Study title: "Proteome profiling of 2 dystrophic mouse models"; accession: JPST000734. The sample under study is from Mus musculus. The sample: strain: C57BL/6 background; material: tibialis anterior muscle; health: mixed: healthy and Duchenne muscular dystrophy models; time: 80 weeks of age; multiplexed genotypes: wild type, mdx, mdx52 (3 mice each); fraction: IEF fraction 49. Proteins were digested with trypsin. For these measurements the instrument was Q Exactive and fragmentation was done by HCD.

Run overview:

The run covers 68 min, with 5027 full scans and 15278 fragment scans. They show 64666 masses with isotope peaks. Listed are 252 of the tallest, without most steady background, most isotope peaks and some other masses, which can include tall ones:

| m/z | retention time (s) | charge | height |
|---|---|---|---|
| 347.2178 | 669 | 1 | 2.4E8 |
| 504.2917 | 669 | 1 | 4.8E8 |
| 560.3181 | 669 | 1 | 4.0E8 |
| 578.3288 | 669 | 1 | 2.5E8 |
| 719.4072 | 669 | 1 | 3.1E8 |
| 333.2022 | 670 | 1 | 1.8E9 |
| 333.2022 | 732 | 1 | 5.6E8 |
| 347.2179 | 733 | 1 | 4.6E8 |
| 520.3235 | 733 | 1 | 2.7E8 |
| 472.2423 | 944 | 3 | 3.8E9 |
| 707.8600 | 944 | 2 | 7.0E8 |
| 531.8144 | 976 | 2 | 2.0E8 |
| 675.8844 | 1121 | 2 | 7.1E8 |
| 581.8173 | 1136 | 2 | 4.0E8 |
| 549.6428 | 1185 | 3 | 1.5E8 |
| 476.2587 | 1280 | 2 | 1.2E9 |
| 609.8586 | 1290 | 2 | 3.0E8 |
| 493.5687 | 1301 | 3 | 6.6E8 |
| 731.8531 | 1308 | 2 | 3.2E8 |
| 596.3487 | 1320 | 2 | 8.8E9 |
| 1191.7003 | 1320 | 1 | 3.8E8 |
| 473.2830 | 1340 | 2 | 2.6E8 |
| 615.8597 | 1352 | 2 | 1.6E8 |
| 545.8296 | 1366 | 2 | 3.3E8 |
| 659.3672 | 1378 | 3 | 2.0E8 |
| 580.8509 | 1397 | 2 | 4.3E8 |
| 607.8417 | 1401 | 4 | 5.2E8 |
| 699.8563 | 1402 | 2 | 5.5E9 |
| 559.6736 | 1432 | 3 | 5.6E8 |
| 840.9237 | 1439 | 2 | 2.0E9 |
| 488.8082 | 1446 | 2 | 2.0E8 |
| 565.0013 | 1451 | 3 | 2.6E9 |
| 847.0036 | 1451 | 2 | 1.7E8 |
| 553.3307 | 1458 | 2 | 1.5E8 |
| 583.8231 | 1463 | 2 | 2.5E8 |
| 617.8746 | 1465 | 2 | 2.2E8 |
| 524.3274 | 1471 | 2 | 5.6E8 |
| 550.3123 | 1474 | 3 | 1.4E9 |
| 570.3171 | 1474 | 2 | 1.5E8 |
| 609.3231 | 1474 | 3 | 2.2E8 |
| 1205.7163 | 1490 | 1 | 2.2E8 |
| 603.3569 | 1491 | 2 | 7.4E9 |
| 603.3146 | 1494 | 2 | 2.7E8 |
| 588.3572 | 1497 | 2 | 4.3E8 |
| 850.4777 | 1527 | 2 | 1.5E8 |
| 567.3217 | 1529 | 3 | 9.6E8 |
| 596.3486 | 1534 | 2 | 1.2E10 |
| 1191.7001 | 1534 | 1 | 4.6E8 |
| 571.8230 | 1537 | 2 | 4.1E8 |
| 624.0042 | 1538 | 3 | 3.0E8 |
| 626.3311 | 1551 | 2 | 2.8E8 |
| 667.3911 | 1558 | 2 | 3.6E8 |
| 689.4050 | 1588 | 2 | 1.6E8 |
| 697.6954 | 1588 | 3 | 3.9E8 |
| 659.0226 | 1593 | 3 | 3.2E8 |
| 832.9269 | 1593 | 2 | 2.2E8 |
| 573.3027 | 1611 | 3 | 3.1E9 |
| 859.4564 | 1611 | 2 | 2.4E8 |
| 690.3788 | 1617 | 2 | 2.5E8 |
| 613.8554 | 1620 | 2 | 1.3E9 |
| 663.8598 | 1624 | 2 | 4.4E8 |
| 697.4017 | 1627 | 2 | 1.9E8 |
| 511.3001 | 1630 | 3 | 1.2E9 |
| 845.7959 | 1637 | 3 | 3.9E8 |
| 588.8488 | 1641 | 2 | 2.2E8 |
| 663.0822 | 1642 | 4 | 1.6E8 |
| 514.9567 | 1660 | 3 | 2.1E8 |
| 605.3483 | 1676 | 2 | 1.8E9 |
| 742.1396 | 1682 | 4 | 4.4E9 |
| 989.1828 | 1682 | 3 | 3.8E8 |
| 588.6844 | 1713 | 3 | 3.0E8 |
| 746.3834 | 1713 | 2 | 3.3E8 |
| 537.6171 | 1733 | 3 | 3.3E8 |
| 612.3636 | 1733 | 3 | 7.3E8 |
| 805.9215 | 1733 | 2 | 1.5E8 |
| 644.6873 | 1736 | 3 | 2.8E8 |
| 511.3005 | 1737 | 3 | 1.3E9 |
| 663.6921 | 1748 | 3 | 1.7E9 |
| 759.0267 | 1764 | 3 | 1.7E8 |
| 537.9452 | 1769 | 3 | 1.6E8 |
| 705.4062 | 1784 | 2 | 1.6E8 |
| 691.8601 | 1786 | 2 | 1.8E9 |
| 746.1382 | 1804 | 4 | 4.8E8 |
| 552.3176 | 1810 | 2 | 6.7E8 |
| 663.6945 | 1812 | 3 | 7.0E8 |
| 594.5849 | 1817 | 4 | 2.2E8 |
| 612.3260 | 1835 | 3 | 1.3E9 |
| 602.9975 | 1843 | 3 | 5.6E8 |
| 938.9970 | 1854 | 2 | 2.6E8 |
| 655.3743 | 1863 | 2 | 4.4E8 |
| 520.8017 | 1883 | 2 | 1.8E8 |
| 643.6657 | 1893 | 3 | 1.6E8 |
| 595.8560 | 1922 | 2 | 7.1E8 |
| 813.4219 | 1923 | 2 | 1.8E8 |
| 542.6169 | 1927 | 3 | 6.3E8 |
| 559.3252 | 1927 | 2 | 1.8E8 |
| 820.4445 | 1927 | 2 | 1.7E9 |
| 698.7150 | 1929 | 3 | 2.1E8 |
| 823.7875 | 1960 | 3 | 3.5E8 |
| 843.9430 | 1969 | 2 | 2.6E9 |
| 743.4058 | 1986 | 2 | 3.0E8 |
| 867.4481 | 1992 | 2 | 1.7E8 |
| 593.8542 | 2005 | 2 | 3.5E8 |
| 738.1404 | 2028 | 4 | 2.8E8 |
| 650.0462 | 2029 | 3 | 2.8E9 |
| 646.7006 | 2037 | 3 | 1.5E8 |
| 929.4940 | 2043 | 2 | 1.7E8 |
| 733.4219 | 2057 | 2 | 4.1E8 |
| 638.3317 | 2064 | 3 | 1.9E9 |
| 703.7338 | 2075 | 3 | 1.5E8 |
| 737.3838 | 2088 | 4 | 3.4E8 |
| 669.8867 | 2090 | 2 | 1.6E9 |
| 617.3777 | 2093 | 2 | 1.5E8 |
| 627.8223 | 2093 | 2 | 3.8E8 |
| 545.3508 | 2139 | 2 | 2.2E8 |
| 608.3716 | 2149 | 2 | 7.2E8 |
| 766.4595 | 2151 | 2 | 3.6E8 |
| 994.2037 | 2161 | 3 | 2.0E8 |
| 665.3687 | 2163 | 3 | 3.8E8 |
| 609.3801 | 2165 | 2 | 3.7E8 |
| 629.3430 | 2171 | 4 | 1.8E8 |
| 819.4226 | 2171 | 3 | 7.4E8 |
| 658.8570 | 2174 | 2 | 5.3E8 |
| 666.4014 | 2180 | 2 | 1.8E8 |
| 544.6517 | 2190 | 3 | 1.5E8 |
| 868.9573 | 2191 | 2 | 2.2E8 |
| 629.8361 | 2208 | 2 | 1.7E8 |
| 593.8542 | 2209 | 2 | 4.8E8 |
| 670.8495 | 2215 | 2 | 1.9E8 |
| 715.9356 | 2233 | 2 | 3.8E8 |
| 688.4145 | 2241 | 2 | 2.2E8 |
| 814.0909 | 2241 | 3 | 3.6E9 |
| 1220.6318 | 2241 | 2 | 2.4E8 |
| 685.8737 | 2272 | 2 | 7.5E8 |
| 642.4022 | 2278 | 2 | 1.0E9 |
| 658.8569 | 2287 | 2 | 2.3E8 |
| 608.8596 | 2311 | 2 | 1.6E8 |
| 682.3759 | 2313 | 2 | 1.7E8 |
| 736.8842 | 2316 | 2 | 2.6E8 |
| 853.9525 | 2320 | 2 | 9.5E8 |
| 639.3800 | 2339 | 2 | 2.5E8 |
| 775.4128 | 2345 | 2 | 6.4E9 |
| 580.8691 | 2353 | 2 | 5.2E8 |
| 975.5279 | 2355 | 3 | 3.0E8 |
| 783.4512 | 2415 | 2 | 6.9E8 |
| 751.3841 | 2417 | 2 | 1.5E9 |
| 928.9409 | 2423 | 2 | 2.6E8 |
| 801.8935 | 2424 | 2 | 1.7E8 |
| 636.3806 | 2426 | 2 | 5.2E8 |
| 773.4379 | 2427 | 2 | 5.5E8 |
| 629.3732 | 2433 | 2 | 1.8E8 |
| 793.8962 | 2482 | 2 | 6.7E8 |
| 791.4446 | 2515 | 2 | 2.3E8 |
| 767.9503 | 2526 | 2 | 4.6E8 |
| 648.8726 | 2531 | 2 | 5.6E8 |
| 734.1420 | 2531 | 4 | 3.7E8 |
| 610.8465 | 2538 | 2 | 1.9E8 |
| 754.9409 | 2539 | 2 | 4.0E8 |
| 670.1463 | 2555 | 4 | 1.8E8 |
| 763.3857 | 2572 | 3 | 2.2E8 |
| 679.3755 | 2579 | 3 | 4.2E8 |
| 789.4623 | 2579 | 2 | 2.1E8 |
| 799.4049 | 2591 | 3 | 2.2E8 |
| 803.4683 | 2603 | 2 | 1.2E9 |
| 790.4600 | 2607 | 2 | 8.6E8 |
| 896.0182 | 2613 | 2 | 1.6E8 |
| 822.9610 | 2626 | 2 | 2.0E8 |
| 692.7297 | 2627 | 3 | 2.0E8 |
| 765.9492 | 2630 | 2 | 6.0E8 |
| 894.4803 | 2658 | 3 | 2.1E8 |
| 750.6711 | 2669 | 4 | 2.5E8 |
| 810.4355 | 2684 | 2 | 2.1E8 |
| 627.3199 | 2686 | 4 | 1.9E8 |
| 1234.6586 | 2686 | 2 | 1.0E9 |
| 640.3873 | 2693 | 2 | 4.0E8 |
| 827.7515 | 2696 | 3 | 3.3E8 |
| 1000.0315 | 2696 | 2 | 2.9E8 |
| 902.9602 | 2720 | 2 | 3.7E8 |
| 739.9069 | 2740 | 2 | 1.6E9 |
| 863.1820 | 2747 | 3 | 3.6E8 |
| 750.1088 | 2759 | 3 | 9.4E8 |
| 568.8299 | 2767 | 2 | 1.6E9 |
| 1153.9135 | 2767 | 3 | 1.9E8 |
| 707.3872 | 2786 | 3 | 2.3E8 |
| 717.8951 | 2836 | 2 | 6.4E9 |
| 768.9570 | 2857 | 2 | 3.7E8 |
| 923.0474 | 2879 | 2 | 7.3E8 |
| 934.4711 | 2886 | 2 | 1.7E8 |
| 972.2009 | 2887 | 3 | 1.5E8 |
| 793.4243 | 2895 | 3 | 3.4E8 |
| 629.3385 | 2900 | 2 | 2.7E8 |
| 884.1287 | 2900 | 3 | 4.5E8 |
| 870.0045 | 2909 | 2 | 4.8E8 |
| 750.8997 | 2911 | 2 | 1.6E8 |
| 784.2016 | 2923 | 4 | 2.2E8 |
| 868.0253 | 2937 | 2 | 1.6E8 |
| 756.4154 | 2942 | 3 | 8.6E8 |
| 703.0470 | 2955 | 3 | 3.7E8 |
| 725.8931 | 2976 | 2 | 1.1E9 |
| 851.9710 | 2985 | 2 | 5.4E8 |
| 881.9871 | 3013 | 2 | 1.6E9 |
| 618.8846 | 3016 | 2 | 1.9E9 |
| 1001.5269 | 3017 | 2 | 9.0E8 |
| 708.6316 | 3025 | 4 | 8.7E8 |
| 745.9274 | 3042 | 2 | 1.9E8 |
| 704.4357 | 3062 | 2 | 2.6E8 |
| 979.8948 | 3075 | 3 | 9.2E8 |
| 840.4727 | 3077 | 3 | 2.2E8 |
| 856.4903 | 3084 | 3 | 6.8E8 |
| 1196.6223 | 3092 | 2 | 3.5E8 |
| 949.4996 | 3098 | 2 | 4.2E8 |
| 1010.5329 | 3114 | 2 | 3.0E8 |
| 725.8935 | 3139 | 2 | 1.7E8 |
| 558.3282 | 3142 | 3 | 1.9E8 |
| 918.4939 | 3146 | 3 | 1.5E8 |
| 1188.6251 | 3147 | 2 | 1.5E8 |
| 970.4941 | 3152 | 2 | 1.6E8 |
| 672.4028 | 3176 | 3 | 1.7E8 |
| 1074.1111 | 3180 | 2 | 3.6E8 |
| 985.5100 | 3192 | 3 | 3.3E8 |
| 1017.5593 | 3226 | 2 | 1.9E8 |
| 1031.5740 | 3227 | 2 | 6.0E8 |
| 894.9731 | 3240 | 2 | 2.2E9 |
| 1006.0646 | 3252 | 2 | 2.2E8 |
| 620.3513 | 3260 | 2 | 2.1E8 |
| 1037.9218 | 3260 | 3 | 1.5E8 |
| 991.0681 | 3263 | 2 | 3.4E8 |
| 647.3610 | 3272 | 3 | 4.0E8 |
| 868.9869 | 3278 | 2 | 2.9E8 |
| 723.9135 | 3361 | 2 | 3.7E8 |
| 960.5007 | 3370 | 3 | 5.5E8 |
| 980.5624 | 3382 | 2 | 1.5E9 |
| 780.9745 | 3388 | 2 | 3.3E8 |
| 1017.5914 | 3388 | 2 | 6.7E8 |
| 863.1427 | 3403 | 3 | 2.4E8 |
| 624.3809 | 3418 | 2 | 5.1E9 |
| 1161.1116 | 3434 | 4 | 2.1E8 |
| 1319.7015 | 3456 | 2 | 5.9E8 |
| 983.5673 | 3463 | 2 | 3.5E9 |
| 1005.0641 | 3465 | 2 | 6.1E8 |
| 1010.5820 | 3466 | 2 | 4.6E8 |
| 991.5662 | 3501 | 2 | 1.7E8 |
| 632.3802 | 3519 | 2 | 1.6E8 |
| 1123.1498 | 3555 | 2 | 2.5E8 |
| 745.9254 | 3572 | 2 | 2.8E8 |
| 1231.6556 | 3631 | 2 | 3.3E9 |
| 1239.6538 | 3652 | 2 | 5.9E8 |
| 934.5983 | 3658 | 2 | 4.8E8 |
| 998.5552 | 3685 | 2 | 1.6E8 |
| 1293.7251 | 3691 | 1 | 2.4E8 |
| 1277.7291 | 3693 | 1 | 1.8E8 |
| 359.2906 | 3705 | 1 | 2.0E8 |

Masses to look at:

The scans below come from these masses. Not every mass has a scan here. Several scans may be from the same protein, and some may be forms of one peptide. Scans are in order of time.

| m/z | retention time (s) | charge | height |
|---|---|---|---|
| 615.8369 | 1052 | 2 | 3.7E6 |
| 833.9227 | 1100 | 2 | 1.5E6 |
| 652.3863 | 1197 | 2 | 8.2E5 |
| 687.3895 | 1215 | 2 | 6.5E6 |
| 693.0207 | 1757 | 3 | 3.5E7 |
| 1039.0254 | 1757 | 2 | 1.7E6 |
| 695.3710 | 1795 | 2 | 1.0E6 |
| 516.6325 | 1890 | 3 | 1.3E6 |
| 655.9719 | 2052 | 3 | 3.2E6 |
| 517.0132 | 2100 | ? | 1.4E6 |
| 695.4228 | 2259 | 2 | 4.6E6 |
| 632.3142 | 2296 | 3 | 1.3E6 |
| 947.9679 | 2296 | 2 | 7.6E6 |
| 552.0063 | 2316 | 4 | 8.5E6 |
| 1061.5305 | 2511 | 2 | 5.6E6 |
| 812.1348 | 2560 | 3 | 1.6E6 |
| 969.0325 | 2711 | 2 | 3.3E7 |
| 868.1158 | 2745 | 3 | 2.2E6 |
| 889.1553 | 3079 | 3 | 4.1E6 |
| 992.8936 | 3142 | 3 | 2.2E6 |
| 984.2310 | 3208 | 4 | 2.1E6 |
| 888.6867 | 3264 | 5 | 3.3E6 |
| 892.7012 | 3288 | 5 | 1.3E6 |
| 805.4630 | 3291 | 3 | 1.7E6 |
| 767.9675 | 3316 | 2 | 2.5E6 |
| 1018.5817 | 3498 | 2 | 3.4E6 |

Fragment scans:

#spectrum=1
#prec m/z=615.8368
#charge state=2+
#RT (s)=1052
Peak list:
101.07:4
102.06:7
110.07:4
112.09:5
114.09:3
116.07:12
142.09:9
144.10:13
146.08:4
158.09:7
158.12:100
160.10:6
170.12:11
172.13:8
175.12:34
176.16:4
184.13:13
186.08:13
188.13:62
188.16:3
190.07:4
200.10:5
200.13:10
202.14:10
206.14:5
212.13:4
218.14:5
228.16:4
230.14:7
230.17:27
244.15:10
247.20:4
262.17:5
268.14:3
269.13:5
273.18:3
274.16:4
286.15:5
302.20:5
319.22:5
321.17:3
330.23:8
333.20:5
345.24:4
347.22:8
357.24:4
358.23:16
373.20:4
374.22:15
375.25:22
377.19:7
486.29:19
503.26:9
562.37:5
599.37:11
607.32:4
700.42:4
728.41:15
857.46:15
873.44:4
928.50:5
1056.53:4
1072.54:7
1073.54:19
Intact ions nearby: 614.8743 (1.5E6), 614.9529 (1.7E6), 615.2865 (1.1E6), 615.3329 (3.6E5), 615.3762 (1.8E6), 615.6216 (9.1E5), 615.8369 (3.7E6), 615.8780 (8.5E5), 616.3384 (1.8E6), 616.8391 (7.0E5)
Candidate: [TMT6plex]-QQLEEAQR (0.99)
From: Collagen alpha-3(VI) chain (Col6a3, E9PWQ3)
Assignments: 101.07 = Imm-Q, 102.06 = Imm-E, 112.09 = Imm-R-NH3, 158.09 = y1-NH3+, 175.12 = y1+, 230.17 = intact tag, 286.15 = y2-NH3+, 330.23 = a1+, 358.23 = b1+, 373.20 = y6++, 374.22 = y3+, 486.29 = b2+, 503.26 = y4+, 599.37 = b3+, 607.32 = prec-NH3++, 700.42 = a4+, 728.41 = b4+, 857.46 = b5+, 873.44 = y7+, 928.50 = b6+

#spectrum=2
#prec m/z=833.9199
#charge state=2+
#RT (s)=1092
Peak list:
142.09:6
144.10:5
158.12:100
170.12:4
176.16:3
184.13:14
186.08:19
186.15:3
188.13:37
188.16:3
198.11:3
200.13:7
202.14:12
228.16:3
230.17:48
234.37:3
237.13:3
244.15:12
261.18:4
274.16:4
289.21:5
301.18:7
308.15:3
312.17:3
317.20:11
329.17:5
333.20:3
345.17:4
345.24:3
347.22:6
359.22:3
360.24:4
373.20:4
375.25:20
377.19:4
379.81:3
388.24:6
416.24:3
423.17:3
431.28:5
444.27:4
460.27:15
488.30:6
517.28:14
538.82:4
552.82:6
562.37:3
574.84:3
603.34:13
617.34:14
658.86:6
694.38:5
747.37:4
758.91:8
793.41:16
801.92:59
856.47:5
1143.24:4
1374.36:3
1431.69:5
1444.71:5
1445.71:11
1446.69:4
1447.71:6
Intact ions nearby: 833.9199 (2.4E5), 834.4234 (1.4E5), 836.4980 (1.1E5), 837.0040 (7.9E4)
Candidate: unknown

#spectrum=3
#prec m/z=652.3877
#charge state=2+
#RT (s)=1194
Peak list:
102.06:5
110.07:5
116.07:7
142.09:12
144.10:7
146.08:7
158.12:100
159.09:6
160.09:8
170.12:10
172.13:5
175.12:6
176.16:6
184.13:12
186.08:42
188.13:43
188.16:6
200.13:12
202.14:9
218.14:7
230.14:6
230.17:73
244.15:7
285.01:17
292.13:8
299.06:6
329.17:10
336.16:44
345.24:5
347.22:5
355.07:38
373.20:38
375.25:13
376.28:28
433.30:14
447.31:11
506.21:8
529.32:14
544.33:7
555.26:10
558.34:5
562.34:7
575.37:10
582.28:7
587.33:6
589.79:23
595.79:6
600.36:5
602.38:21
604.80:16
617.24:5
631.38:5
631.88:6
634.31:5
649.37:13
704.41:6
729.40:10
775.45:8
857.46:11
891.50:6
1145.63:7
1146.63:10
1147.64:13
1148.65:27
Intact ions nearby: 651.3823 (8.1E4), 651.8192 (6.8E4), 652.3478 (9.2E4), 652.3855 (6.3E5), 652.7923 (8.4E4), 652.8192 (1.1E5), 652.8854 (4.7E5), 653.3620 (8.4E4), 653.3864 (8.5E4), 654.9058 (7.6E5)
Candidate: [TMT6plex]-AK[Succinyl]AEQAK[TMT6plex] (0.40)
From: Triadin (Trdn, E9Q9K5), if the peptide is right
Assignments: 102.06 = Imm-E, 230.17 = intact tag, 376.28 = y1+, 447.31 = y2+, 529.32 = b2+, 558.34 = y3-NH3+, 575.37 = y3+, 600.36 = b3+, 704.41 = y4+, 729.40 = b4+, 775.45 = y5+, 857.46 = b5+

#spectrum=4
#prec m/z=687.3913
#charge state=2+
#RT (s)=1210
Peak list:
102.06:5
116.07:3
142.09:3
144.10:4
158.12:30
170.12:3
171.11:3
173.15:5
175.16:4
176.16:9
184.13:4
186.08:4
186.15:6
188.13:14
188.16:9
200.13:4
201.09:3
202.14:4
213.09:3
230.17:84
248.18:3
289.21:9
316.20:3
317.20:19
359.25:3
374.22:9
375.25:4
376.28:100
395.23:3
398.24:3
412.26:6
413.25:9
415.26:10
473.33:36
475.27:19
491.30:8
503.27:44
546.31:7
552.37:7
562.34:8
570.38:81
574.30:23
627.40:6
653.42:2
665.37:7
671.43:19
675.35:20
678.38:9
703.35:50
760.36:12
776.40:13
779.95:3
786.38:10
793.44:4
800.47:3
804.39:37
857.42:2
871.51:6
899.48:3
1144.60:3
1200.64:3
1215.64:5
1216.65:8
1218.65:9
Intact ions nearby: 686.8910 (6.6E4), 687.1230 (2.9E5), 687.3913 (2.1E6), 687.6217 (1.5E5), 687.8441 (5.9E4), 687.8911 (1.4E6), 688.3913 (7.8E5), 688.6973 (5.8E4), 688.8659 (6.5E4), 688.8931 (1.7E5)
Candidate: [TMT6plex]-SGEAETPPK[TMT6plex] (0.99)
From: BAG family molecular chaperone regulator 3 (Bag3, Q9JLV1)
Assignments: 102.06 = Imm-E, 201.09 = internal EA, 230.17 = intact tag, 289.21 = a1+, 317.20 = b1+, 359.25 = y1-NH3+, 374.22 = b2+, 376.28 = y1+, 473.33 = y2+, 475.27 = a3+, 503.27 = b3+, 546.31 = a4+, 552.37 = y3-H2O+, 570.38 = y3+, 574.30 = b4+, 653.42 = y4-H2O+, 671.43 = y4+, 675.35 = a5+, 678.38 = prec-H2O++, 703.35 = b5+, 776.40 = a6+, 786.38 = b6-H2O+, 800.47 = y5+, 804.39 = b6+, 871.51 = y6+

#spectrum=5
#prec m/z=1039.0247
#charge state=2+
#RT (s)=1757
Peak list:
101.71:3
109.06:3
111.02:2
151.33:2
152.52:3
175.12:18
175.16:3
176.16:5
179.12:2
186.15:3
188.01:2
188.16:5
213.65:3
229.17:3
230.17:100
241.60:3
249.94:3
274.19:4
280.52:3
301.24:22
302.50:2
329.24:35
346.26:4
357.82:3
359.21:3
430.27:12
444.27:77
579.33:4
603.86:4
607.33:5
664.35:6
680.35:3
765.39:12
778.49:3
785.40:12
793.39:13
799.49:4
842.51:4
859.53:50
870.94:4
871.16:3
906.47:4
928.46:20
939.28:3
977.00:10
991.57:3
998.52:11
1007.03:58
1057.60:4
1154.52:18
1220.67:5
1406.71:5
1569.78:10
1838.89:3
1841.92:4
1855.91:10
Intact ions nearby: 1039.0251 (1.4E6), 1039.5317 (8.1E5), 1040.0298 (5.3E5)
Candidate: [TMT6plex]-VDYGEYM[Oxidation]DK[TMT6plex]NNVR (0.99)
From: Single-stranded DNA-binding protein, mitochondrial (Ssbp1, Q9CYR0)
Assignments: 175.12 = y1+, 230.17 = intact tag, 274.19 = y2+, 301.24 = a1+, 329.24 = b1+, 444.27 = b2+, 579.33 = a3+, 607.33 = b3+, 664.35 = b4+, 765.39 = a5+, 793.39 = b5+, 842.51 = y5-NH3+, 859.53 = y5+, 1007.03 = prec-CH4SO++, 1057.60 = y7-CH4SO+, 1154.52 = b8-CH4SO+, 1569.78 = y11-CH4SO+

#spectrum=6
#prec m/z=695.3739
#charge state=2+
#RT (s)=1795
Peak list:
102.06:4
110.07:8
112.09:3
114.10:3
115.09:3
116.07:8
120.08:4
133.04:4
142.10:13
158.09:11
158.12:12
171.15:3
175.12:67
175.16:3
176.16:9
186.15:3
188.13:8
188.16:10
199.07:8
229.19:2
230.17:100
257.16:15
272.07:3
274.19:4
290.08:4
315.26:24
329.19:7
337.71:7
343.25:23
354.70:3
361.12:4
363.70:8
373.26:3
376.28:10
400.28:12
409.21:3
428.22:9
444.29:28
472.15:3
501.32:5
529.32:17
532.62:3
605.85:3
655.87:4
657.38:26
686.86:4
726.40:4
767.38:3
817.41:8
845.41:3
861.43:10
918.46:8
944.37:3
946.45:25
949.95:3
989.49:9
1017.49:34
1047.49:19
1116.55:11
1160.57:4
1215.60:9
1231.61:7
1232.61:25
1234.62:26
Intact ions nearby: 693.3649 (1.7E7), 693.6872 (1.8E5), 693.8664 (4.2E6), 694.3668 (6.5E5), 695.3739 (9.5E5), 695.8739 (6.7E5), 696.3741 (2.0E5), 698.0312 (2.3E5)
Candidate: [TMT6plex]-LGEQC[Carbamidomethyl]EAVVR (0.99)
From: Integrator complex subunit 7 (Ints7, Q7TQK1)
Assignments: 102.06 = Imm-E, 112.09 = Imm-R-NH3, 133.04 = Imm-C(cam), 158.09 = y1-NH3+, 175.12 = y1+, 230.17 = intact tag, 257.16 = y2-NH3+, 272.07 = internal C[Carbamidomethyl]E-H2O, 274.19 = y2+, 290.08 = internal C[Carbamidomethyl]E, 315.26 = a1+, 343.25 = b1+, 361.12 = internal C[Carbamidomethyl]EA, 373.26 = y3+, 400.28 = b2+, 444.29 = y4+, 501.32 = a3+, 529.32 = b3+, 657.38 = b4+, 686.86 = prec-NH3++, 817.41 = b5+, 861.43 = y7+, 918.46 = a6+, 946.45 = b6+, 989.49 = a7+, 1017.49 = b7+, 1047.49 = y9+, 1116.55 = b8+

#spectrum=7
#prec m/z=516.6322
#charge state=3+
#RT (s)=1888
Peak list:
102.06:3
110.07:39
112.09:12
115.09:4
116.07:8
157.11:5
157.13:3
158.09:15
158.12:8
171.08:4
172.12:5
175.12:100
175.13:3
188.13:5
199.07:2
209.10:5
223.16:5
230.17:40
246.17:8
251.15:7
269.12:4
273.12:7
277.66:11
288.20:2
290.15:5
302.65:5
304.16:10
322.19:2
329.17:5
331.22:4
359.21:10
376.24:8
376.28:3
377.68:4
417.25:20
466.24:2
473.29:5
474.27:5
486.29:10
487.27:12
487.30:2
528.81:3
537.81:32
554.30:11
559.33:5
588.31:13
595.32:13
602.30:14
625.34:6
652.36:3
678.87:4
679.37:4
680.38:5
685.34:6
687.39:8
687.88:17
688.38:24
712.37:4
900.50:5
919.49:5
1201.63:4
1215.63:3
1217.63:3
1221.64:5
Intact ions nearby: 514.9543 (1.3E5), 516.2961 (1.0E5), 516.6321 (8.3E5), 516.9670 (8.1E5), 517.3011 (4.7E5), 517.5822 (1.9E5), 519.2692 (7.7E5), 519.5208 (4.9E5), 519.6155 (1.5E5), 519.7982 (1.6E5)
Candidate: [TMT6plex]-EAASK[TMT6plex]EDLAR (0.95)
From: Pantothenate kinase 2, mitochondrial (Pank2, Q7M753)
Assignments: 102.06 = Imm-E, 112.09 = Imm-R-NH3, 157.11 = y1-H2O+, 158.09 = y1-NH3+, 175.12 = y1+, 230.17 = intact tag, 331.22 = a1+, 359.21 = b1+, 473.29 = b5++, 474.27 = y4+, 528.81 = b6-H2O++, 537.81 = b6++, 595.32 = b7++, 678.87 = b9-NH3++, 679.37 = b9-NH3++ M+1, 687.39 = b9++

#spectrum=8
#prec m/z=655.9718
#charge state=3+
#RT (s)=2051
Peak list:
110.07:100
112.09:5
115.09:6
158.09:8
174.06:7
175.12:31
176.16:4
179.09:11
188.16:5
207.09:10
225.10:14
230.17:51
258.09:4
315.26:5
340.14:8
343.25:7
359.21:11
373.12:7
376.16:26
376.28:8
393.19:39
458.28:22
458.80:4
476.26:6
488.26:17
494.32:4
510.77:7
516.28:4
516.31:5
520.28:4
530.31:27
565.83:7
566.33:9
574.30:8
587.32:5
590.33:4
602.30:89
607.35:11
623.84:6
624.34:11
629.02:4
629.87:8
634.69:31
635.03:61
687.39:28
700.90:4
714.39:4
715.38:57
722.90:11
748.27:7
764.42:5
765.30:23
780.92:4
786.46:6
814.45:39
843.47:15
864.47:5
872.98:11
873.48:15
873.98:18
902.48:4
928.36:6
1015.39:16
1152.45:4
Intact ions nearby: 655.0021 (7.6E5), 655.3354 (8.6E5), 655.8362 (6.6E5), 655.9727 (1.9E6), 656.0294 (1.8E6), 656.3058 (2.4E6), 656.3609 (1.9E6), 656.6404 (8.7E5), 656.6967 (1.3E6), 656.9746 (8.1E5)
Candidate: [TMT6plex]-EENIVHSYPC[Carbamidomethyl]DW[Dioxidation]R (0.90)
From: Isoleucine--tRNA ligase, mitochondrial (Iars2, Q8BIJ6)
Assignments: 110.07 = Imm-H, 112.09 = Imm-R-NH3, 158.09 = y1-NH3+, 175.12 = y1+, 207.09 = internal HS-H2O, 225.10 = internal HS, 230.17 = intact tag, 258.09 = internal PC[Carbamidomethyl], 359.21 = b1+, 373.12 = internal PC[Carbamidomethyl]D, 376.16 = y2-NH3+, 393.19 = y2+, 476.26 = b6++, 488.26 = b2+, 510.77 = b7-H2O++, 574.30 = a3+, 602.30 = b3+, 687.39 = a4+, 715.38 = b4+, 748.27 = y5-NH3+, 765.30 = y5+, 786.46 = a5+, 814.45 = b5+, 928.36 = y6+, 1015.39 = y7+, 1152.45 = y8+

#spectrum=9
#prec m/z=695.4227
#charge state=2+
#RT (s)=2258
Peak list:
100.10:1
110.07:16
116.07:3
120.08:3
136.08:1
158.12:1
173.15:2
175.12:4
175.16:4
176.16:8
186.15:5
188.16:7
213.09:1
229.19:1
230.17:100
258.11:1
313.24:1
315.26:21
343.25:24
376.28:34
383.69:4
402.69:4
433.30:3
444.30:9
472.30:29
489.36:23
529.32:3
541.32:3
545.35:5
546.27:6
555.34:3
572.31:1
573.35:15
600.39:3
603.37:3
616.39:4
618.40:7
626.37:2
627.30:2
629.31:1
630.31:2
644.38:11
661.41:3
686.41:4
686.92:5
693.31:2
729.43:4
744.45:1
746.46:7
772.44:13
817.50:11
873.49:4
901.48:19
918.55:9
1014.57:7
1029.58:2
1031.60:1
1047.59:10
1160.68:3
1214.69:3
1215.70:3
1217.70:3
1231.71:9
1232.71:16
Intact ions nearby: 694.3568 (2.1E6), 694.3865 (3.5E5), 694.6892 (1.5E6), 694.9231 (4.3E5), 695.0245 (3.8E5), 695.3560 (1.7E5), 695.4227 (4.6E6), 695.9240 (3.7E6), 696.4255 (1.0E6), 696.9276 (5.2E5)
Candidate: [TMT6plex]-LETAQELK[TMT6plex] (0.99)
From: Nucleoporin p58/p45 (Nup58, Q8R332)
Assignments: 230.17 = intact tag, 258.11 = internal QE, 315.26 = a1+, 343.25 = b1+, 376.28 = y1+, 444.30 = a2+, 472.30 = b2+, 489.36 = y2+, 545.35 = a3+, 555.34 = b3-H2O+, 573.35 = b3+, 600.39 = y3-H2O+, 616.39 = a4+, 618.40 = y3+, 626.37 = b4-H2O+, 644.38 = b4+, 686.41 = prec-H2O++, 686.92 = prec-H2O++ M+1, 729.43 = y4-NH3+, 744.45 = a5+, 746.46 = y4+, 772.44 = b5+, 817.50 = y5+, 873.49 = a6+, 901.48 = b6+, 918.55 = y6+, 1014.57 = b7+, 1029.58 = y7-H2O+, 1047.59 = y7+

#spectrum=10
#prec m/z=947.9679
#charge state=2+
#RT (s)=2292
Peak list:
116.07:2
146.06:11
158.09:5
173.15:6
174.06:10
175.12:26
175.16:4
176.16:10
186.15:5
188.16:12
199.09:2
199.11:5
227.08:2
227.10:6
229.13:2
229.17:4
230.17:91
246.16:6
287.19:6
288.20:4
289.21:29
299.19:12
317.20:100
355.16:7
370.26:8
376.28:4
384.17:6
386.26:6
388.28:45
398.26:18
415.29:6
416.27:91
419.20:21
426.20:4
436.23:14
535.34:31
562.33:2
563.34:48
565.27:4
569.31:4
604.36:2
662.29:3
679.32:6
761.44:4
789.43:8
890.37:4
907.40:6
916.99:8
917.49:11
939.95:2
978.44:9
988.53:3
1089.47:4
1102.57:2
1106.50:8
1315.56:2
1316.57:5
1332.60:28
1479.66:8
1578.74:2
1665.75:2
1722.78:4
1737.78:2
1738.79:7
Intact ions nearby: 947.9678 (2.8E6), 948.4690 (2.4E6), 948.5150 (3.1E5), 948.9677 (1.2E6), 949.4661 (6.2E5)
Candidate: [TMT6plex]-SVFPEQANNNEW[Trp->Kynurenin]AR (0.90)
From: 26S proteasome non-ATPase regulatory subunit 3 (Psmd3, P14685)
Assignments: 158.09 = y1-NH3+, 175.12 = y1+, 199.11 = internal PE-CO, 227.10 = internal PE, 229.13 = y2-NH3+, 230.17 = intact tag, 246.16 = y2+, 289.21 = a1+, 317.20 = b1+, 355.16 = internal PEQ, 388.28 = a2+, 398.26 = b2-H2O+, 416.27 = b2+, 419.20 = y3-NH3+, 426.20 = internal PEQA, 436.23 = y3+, 535.34 = a3+, 563.34 = b3+, 565.27 = y4+, 662.29 = y5-NH3+, 679.32 = y5+, 761.44 = a5+, 789.43 = b5+, 890.37 = y7-NH3+, 907.40 = y7+, 917.49 = b6+, 978.44 = y8+, 988.53 = b7+, 1089.47 = y9-NH3+, 1102.57 = b8+, 1106.50 = y9+, 1315.56 = y11-NH3+, 1332.60 = y11+, 1479.66 = y12+, 1578.74 = y13+

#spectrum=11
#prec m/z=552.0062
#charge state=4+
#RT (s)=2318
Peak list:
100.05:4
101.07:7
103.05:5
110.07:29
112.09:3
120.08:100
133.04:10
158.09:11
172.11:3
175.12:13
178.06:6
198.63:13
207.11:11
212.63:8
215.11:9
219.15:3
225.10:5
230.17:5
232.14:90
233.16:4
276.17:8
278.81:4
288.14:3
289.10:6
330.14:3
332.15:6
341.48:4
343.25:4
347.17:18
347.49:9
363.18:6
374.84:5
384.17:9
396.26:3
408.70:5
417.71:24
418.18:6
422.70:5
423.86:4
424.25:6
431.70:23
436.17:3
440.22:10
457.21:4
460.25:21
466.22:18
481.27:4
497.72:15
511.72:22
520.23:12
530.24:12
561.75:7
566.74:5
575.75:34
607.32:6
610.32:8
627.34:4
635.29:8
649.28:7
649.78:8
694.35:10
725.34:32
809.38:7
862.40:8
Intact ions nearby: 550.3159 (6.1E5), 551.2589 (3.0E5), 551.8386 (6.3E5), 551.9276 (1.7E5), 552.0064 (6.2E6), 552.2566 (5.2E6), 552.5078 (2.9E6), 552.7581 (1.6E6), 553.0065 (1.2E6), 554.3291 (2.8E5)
Candidate: [TMT6plex]-GHGEDHC[Carbamidomethyl]QFVDSFLDGR (0.99)
From: ABI family member 3 binding protein (Abi3bp, A0A338P6S8)
Assignments: 101.07 = Imm-Q, 110.07 = Imm-H, 112.09 = Imm-R-NH3, 120.08 = Imm-F, 133.04 = Imm-C(cam), 158.09 = y1-NH3+, 175.12 = y1+, 212.63 = b2++, 215.11 = y2-NH3+, 230.17 = intact tag, 232.14 = y2+, 288.14 = b6+++, 289.10 = internal C[Carbamidomethyl]Q, 330.14 = y3-NH3+, 341.48 = b7+++, 347.17 = y3+, 363.18 = b5++, 384.17 = b8+++, 396.26 = a2+, 422.70 = b6-H2O++, 424.25 = b2+, 431.70 = b6++, 436.17 = internal C[Carbamidomethyl]QF, 460.25 = y4+, 466.22 = b10+++, 481.27 = b3+, 511.72 = b7++, 566.74 = b8-H2O++, 575.75 = b8++, 607.32 = y5+, 610.32 = b4+, 649.28 = b9++, 649.78 = b9++ M+1, 694.35 = y6+, 725.34 = b5+, 809.38 = y7+, 862.40 = b6+

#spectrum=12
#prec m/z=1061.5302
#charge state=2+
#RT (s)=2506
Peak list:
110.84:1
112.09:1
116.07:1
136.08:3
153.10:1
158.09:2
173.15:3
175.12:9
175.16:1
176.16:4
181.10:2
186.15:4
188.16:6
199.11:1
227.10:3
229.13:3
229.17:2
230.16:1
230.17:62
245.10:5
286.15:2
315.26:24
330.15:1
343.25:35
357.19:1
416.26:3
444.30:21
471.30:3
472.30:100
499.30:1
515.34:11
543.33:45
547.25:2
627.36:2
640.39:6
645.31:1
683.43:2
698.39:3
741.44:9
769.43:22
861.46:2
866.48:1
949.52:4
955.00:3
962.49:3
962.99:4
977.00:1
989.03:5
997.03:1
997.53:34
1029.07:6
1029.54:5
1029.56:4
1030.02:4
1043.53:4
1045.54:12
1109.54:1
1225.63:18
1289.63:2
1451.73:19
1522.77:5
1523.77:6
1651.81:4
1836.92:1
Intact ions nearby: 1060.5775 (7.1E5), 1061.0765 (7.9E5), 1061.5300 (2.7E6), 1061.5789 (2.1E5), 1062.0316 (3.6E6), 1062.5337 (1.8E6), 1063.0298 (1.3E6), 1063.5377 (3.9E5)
Candidate: [TMT6plex]-LEAPEPM[Oxidation]PSYAQM[Oxidation]LQR (0.99)
From: Ceramide synthase 1 (Cers1, P27545)
Assignments: 112.09 = Imm-R-NH3, 136.08 = Imm-Y, 158.09 = y1-NH3+, 175.12 = y1+, 199.11 = internal PE-CO, 227.10 = internal PE, 230.17 = intact tag, 245.10 = internal PM[Oxidation], 286.15 = y2-NH3+, 315.26 = a1+, 343.25 = b1+, 416.26 = y3+, 444.30 = a2+, 472.30 = b2+, 499.30 = y4-CH4SO+, 515.34 = a3+, 543.33 = b3+, 547.25 = internal PSYAQ, 627.36 = y5-CH4SO+, 640.39 = b4+, 698.39 = y6-CH4SO+, 741.44 = a5+, 769.43 = b5+, 861.46 = y7-CH4SO+, 866.48 = b6+, 949.52 = b7-CH4SO+, 1045.54 = y9-CH4SO+, 1109.54 = y9+, 1289.63 = y11-CH4SO+

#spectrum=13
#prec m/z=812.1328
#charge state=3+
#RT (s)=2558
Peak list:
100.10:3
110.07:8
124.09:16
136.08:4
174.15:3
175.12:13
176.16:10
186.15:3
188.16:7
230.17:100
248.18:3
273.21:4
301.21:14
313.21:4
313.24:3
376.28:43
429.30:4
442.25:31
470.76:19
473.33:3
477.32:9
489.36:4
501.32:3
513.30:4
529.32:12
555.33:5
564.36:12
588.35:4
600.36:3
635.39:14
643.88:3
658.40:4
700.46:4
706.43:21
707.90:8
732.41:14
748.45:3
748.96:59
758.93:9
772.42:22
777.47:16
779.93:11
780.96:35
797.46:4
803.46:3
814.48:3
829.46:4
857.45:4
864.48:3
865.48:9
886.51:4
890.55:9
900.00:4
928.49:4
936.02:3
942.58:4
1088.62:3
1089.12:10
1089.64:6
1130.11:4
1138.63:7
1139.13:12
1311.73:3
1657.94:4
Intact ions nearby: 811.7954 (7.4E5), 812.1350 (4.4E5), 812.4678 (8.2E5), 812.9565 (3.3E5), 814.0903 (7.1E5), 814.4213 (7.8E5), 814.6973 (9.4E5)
Candidate: [TMT6plex]-AK[Succinyl]AEQAK[TMT6plex]EEIAAASTK[TMT6plex] isolated at M+1 (0.90)
From: Triadin (Trdn, E9Q9K5)
Assignments: 230.17 = intact tag, 273.21 = a1+, 301.21 = b1+, 376.28 = y1+, 477.32 = y2+, 501.32 = a2+, 529.32 = b2+, 564.36 = y3+, 600.36 = b3+, 635.39 = y4+, 706.43 = y5+, 707.90 = b8++, 772.42 = b9++, 777.47 = y6+, 829.46 = a5+, 857.45 = b5+, 864.48 = b11++, 890.55 = y7+, 900.00 = b12++, 928.49 = b6+

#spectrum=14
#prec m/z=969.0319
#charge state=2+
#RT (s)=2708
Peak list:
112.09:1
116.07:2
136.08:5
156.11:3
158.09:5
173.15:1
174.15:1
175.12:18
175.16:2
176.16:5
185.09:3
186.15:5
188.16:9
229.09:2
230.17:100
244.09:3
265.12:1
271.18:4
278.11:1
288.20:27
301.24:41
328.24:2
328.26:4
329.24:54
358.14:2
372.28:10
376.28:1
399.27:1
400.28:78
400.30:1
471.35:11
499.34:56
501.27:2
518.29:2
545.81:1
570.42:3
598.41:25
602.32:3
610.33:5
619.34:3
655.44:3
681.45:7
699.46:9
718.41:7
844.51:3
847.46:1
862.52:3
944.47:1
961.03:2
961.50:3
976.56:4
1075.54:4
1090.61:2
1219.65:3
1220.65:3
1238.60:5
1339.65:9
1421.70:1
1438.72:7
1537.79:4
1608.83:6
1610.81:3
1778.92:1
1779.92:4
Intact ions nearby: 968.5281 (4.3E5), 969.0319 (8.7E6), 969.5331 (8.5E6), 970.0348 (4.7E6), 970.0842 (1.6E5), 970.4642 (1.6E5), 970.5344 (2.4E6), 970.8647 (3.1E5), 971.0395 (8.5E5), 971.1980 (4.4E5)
Candidate: [TMT6plex]-VAVVTYNNEVTTEIR (0.99)
From: Collagen alpha-3(VI) chain (Col6a3, E9PWQ3)
Assignments: 112.09 = Imm-R-NH3, 136.08 = Imm-Y, 158.09 = y1-NH3+, 175.12 = y1+, 229.09 = internal NN, 230.17 = intact tag, 244.09 = internal NE, 265.12 = internal TY, 271.18 = y2-NH3+, 278.11 = internal YN, 288.20 = y2+, 301.24 = a1+, 329.24 = b1+, 358.14 = internal NNE, 372.28 = a2+, 400.28 = b2+, 471.35 = a3+, 499.34 = b3+, 501.27 = y4-NH3+, 518.29 = y4+, 570.42 = a4+, 598.41 = b4+, 602.32 = y5-NH3+, 619.34 = y5+, 681.45 = b5-H2O+, 699.46 = b5+, 718.41 = y6+, 844.51 = b6-H2O+, 847.46 = y7+, 862.52 = b6+, 944.47 = y8-NH3+, 961.50 = y8+, 976.56 = b7+, 1075.54 = y9+, 1090.61 = b8+, 1219.65 = b9+, 1220.65 = b9+ M+1, 1238.60 = y10+, 1339.65 = y11+, 1421.70 = y12-NH3+, 1438.72 = y12+, 1537.79 = y13+, 1608.83 = y14+

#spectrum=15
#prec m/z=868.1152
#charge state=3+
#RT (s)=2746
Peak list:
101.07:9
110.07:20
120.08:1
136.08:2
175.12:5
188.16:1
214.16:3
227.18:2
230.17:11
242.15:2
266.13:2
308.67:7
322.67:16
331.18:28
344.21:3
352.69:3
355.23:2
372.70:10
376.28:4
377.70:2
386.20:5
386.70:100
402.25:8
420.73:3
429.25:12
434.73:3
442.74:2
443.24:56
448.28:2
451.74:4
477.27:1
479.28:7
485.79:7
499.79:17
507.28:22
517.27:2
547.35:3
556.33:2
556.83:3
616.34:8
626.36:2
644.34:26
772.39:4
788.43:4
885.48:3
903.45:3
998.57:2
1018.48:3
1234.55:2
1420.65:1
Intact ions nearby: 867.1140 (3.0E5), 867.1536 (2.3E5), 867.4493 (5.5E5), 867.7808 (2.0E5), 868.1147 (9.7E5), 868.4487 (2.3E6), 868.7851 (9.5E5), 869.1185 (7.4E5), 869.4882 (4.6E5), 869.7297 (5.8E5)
Candidate: [TMT6plex]-GGYHQLIIASVTDDDATVDQVR (0.75)
Assignments: 101.07 = Imm-Q, 110.07 = Imm-H, 136.08 = Imm-Y, 175.12 = y1+, 214.16 = internal QL-CO, 227.18 = internal LI, 230.17 = intact tag, 242.15 = internal QL, 266.13 = internal HQ, 308.67 = y5++, 322.67 = b4++, 344.21 = b2+, 355.23 = internal QLI, 377.70 = b5-H2O++, 386.20 = y7-NH3++, 386.70 = b5++, 402.25 = y3+, 434.73 = b6-NH3++, 443.24 = b6++, 479.28 = a3+, 499.79 = b7++, 507.28 = b3+, 517.27 = y4+, 556.33 = b8++, 556.83 = b8++ M+1, 616.34 = y5+, 626.36 = b10-H2O++, 644.34 = b4+, 772.39 = b5+, 788.43 = y7+, 885.48 = b6+, 903.45 = y8+, 998.57 = b7+, 1018.48 = y9+, 1234.55 = y11+, 1420.65 = y13+

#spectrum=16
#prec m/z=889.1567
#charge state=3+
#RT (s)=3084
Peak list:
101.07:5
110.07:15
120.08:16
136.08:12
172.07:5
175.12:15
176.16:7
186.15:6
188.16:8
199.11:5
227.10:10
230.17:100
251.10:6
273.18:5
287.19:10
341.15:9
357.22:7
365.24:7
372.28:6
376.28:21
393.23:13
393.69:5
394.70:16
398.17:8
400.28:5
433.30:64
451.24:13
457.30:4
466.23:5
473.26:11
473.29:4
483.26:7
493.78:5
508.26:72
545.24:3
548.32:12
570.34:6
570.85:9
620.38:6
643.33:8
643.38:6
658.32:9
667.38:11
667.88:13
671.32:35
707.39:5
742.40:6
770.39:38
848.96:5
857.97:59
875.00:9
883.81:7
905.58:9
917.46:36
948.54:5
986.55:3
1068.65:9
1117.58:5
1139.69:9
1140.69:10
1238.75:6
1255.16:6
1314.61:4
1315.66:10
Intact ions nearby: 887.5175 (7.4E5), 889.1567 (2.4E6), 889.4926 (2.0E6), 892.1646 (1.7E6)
Candidate: [TMT6plex]-YDYVFPENGLVAYK[TMT6plex]DGK[TMT6plex] (0.99)
From: Phosphomannomutase 2 (Pmm2, Q9Z2M7)
Assignments: 120.08 = Imm-F, 136.08 = Imm-Y, 172.07 = internal NG, 199.11 = internal PE-CO, 227.10 = internal PE, 230.17 = intact tag, 341.15 = internal PEN, 365.24 = a1+, 376.28 = y1+, 393.23 = b1+, 398.17 = internal PENG, 433.30 = y2+, 473.29 = internal K[TMT6plex]D, 508.26 = b2+, 548.32 = y3+, 570.34 = y6++, 643.33 = a3+, 671.32 = b3+, 707.39 = internal AYK[TMT6plex]D, 742.40 = a4+, 770.39 = b4+, 875.00 = y12++, 905.58 = y4+, 917.46 = b5+, 948.54 = y13++, 1068.65 = y5+, 1139.69 = y6+, 1140.69 = y6+ M+1, 1238.75 = y7+, 1314.61 = b9+

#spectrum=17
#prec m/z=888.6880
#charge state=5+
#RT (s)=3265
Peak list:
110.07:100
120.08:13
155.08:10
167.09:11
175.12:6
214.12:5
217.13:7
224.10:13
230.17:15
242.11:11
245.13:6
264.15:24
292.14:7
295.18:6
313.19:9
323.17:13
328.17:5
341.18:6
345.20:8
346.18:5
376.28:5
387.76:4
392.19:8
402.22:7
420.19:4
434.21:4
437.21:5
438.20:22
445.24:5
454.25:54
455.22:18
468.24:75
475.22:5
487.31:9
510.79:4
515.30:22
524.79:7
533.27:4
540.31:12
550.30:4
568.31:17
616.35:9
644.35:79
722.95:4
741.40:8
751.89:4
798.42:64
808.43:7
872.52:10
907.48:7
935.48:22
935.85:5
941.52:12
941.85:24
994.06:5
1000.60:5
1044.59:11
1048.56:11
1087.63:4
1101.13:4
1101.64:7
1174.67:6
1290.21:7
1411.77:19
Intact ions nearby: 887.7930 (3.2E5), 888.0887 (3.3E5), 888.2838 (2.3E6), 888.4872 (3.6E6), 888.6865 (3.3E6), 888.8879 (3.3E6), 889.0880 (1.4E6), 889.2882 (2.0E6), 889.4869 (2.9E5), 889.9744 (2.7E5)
Candidate: [TMT6plex]-DGIEPGHIPGSVNIPFTEFLTNEGLEK[TMT6plex]SPEEIK[TMT6plex]R isolated at M+2 (0.99)
From: 3-mercaptopyruvate sulfurtransferase (Mpst, Q99J99)
Assignments: 110.07 = Imm-H, 120.08 = Imm-F, 155.08 = internal PG, 175.12 = y1+, 214.12 = internal VN, 217.13 = internal PF-CO, 224.10 = internal PGS-H2O, 230.17 = intact tag, 242.11 = internal PGS, 245.13 = internal PF, 292.14 = internal PGH, 328.17 = internal PFT-H2O, 341.18 = internal PGSV, 345.20 = b1+, 346.18 = internal PFT, 387.76 = y4++, 402.22 = b2+, 455.22 = internal PGSVN, 468.24 = b7++, 475.22 = internal PFTE, 487.31 = a3+, 515.30 = b3+, 524.79 = b8++, 568.31 = internal PGSVNI, 616.35 = a4+, 644.35 = b4+, 722.95 = y8++, 741.40 = b5+, 751.89 = b13++, 798.42 = b6+, 808.43 = b14++, 872.52 = y11++, 907.48 = a7+, 935.48 = b7+, 941.52 = y20+++, 941.85 = y20+++ M+1, 994.06 = y13++, 1000.60 = y6+, 1044.59 = y14++, 1048.56 = b8+, 1087.63 = y7+, 1101.13 = y15++, 1101.64 = y15++ M+1, 1174.67 = y16++, 1411.77 = y20++

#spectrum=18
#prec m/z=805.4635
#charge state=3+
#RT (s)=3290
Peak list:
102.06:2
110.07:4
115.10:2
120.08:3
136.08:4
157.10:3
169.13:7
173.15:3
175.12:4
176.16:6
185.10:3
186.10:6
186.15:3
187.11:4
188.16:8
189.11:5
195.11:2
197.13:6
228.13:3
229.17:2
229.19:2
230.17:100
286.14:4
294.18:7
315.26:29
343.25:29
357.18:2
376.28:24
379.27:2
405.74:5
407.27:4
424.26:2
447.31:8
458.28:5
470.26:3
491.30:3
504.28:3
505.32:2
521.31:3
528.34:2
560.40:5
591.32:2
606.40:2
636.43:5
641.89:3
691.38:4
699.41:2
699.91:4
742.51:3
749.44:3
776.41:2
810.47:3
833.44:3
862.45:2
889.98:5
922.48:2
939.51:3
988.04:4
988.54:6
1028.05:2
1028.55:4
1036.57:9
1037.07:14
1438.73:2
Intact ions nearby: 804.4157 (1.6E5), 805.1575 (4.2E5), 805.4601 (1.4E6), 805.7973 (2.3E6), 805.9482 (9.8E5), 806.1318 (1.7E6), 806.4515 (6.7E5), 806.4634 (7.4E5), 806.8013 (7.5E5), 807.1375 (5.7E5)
Candidate: [TMT6plex]-LPPVLNLQELEEYRDK[TMT6plex] (0.99)
From: Syndetin (Vps50, Q8CI71)
Assignments: 102.06 = Imm-E, 136.08 = Imm-Y, 230.17 = intact tag, 294.18 = internal PPV, 315.26 = a1+, 343.25 = b1+, 376.28 = y1+, 405.74 = y4++, 407.27 = internal PPVL, 424.26 = internal PVLN, 470.26 = y5++, 491.30 = y2+, 521.31 = internal PPVLN, 591.32 = y7++, 636.43 = b4+, 691.38 = y15+++, 776.41 = y10++, 810.47 = y4+, 833.44 = y11++, 889.98 = y12++, 922.48 = y5-NH3+, 939.51 = y5+, 988.04 = y14++, 988.54 = y14++ M+1, 1028.05 = y15-NH3++, 1028.55 = y15-NH3++ M+1, 1036.57 = y15++, 1037.07 = y15++ M+1, 1438.73 = y9+

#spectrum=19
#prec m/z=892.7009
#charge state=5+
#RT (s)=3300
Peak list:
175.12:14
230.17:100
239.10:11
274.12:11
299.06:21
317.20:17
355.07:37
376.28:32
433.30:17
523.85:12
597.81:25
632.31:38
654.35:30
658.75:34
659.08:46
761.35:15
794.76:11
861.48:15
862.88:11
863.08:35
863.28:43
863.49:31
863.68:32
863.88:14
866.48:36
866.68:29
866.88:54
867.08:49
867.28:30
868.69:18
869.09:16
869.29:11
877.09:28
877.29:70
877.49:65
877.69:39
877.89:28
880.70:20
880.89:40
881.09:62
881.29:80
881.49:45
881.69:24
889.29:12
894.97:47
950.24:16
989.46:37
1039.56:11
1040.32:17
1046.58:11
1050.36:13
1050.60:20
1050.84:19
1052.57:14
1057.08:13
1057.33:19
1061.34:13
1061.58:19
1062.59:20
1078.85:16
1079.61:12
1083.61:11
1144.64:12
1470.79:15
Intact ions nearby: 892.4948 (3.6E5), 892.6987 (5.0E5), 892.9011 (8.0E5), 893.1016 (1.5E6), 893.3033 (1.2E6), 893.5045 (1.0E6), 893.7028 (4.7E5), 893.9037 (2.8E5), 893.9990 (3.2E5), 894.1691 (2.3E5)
Candidate: no confident match

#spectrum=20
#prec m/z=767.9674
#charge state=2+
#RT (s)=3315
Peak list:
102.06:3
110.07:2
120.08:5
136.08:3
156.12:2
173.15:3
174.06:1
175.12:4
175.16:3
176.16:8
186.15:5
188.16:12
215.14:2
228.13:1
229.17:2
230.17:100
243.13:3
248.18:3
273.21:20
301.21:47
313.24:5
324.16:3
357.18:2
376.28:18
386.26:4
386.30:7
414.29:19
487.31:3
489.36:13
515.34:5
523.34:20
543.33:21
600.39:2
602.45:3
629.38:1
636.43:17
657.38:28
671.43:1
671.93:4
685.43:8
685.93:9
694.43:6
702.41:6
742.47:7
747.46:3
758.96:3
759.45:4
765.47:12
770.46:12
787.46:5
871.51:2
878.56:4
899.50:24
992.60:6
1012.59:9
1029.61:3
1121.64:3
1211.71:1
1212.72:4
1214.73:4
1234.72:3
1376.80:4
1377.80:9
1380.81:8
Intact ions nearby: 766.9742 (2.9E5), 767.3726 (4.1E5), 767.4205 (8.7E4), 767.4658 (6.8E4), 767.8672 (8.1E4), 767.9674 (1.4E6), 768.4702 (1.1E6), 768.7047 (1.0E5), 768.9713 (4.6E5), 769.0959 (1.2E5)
Candidate: [TMT6plex]-ALENIELK[TMT6plex]F (0.99)
From: Large ribosomal subunit protein uL3-like (Rpl3l, E9PWZ3)
Assignments: 102.06 = Imm-E, 120.08 = Imm-F, 215.14 = internal LE-CO, 228.13 = internal NI, 230.17 = intact tag, 243.13 = internal LE, 273.21 = a1+, 301.21 = b1+, 357.18 = internal LEN, 386.30 = a2+, 414.29 = b2+, 515.34 = a3+, 523.34 = y2+, 543.33 = b3+, 600.39 = internal ELK[TMT6plex], 629.38 = a4+, 636.43 = y3+, 657.38 = b4+, 685.43 = b8++, 685.93 = b8++ M+1, 742.47 = a5+, 747.46 = y4-H2O+, 758.96 = prec-H2O++, 759.45 = prec-NH3++, 765.47 = y4+, 770.46 = b5+, 871.51 = a6+, 878.56 = y5+, 899.50 = b6+, 992.60 = y6+, 1012.59 = b7+, 1121.64 = y7+, 1234.72 = y8+

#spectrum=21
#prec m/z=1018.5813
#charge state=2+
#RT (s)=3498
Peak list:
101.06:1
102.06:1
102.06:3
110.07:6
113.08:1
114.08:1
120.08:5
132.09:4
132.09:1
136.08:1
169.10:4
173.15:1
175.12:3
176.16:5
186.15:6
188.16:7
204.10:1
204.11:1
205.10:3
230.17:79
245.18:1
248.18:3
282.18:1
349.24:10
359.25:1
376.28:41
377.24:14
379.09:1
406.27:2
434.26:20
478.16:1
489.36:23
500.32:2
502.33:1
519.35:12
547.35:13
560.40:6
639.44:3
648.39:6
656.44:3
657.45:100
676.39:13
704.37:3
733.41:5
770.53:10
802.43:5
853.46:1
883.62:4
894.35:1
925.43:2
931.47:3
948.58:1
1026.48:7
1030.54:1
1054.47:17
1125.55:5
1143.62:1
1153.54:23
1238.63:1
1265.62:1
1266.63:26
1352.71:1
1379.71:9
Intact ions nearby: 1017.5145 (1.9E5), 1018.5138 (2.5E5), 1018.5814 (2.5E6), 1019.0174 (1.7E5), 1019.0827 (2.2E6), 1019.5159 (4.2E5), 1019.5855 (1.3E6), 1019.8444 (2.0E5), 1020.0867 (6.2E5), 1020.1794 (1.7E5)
Candidate: [TMT6plex]-FGLEGC[Carbamidomethyl]E[Methyl]VMIPALK[TMT6plex] (0.85)
From: 2-oxoglutarate dehydrogenase-like, mitochondrial (Ogdhl, E9Q7L0)
Assignments: 102.06 = Imm-E, 120.08 = Imm-F, 169.10 = internal PA, 230.17 = intact tag, 282.18 = internal IPA, 349.24 = a1+, 359.25 = y1-NH3+, 376.28 = y1+, 377.24 = b1+, 406.27 = a2+, 434.26 = b2+, 489.36 = y2+, 519.35 = a3+, 547.35 = b3+, 560.40 = y3+, 639.44 = y4-H2O+, 648.39 = a4+, 657.45 = y4+, 676.39 = b4+, 733.41 = b5+, 770.53 = y5+

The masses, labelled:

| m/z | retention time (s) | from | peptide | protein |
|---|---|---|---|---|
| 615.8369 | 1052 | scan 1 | [TMT6plex]-QQLEEAQR | Col6a3 |
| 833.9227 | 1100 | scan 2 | unassigned | - |
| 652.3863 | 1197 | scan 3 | [TMT6plex]-AK[Succinyl]AEQAK[TMT6plex] (only a guess) | Trdn, if the peptide is right |
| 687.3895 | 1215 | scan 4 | [TMT6plex]-SGEAETPPK[TMT6plex] | Bag3 |
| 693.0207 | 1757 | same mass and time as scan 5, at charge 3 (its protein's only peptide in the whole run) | [TMT6plex]-VDYGEYM[Oxidation]DK[TMT6plex]NNVR | Ssbp1 (rests on one peptide) |
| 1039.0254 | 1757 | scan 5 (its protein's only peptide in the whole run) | [TMT6plex]-VDYGEYM[Oxidation]DK[TMT6plex]NNVR | Ssbp1 (rests on one peptide) |
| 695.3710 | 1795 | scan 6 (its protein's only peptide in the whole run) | [TMT6plex]-LGEQC[Carbamidomethyl]EAVVR | Ints7 (rests on one peptide) |
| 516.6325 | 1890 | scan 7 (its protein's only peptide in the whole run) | [TMT6plex]-EAASK[TMT6plex]EDLAR | Pank2 (rests on one peptide) |
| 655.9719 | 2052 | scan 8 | [TMT6plex]-EENIVHSYPC[Carbamidomethyl]DW[Dioxidation]R | Iars2 |
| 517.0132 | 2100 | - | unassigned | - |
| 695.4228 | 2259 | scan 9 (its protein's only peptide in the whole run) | [TMT6plex]-LETAQELK[TMT6plex] | Nup58 (rests on one peptide) |
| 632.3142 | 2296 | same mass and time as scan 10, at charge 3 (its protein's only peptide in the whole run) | [TMT6plex]-SVFPEQANNNEW[Trp->Kynurenin]AR | Psmd3 (rests on one peptide) |
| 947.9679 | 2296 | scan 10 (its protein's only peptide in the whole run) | [TMT6plex]-SVFPEQANNNEW[Trp->Kynurenin]AR | Psmd3 (rests on one peptide) |
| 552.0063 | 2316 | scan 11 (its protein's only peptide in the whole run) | [TMT6plex]-GHGEDHC[Carbamidomethyl]QFVDSFLDGR | Abi3bp (rests on one peptide) |
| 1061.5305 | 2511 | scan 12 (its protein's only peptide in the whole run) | [TMT6plex]-LEAPEPM[Oxidation]PSYAQM[Oxidation]LQR | Cers1 (rests on one peptide) |
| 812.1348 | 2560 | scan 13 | [TMT6plex]-AK[Succinyl]AEQAK[TMT6plex]EEIAAASTK[TMT6plex] isolated at M+1 | Trdn |
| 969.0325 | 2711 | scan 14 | [TMT6plex]-VAVVTYNNEVTTEIR | Col6a3 |
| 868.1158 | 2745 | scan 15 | [TMT6plex]-GGYHQLIIASVTDDDATVDQVR (uncertain) | - |
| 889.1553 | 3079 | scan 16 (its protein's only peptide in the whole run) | [TMT6plex]-YDYVFPENGLVAYK[TMT6plex]DGK[TMT6plex] | Pmm2 (rests on one peptide) |
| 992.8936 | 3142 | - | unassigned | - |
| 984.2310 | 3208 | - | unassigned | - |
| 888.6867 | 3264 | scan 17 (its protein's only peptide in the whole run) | [TMT6plex]-DGIEPGHIPGSVNIPFTEFLTNEGLEK[TMT6plex]SPEEIK[TMT6plex]R isolated at M+2 | Mpst (rests on one peptide) |
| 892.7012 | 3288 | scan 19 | unassigned | - |
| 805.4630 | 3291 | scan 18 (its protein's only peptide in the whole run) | [TMT6plex]-LPPVLNLQELEEYRDK[TMT6plex] | Vps50 (rests on one peptide) |
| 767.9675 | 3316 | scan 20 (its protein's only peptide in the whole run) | [TMT6plex]-ALENIELK[TMT6plex]F | Rpl3l (rests on one peptide) |
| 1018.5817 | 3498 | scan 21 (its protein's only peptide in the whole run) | [TMT6plex]-FGLEGC[Carbamidomethyl]E[Methyl]VMIPALK[TMT6plex] | Ogdhl (rests on one peptide) |

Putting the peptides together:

- Scans 1 and 14: 2 peptides of Collagen alpha-3(VI) chain (Col6a3, E9PWQ3). These scans cover residues 2442-2456 and 2747-2754 of its 3284 residues.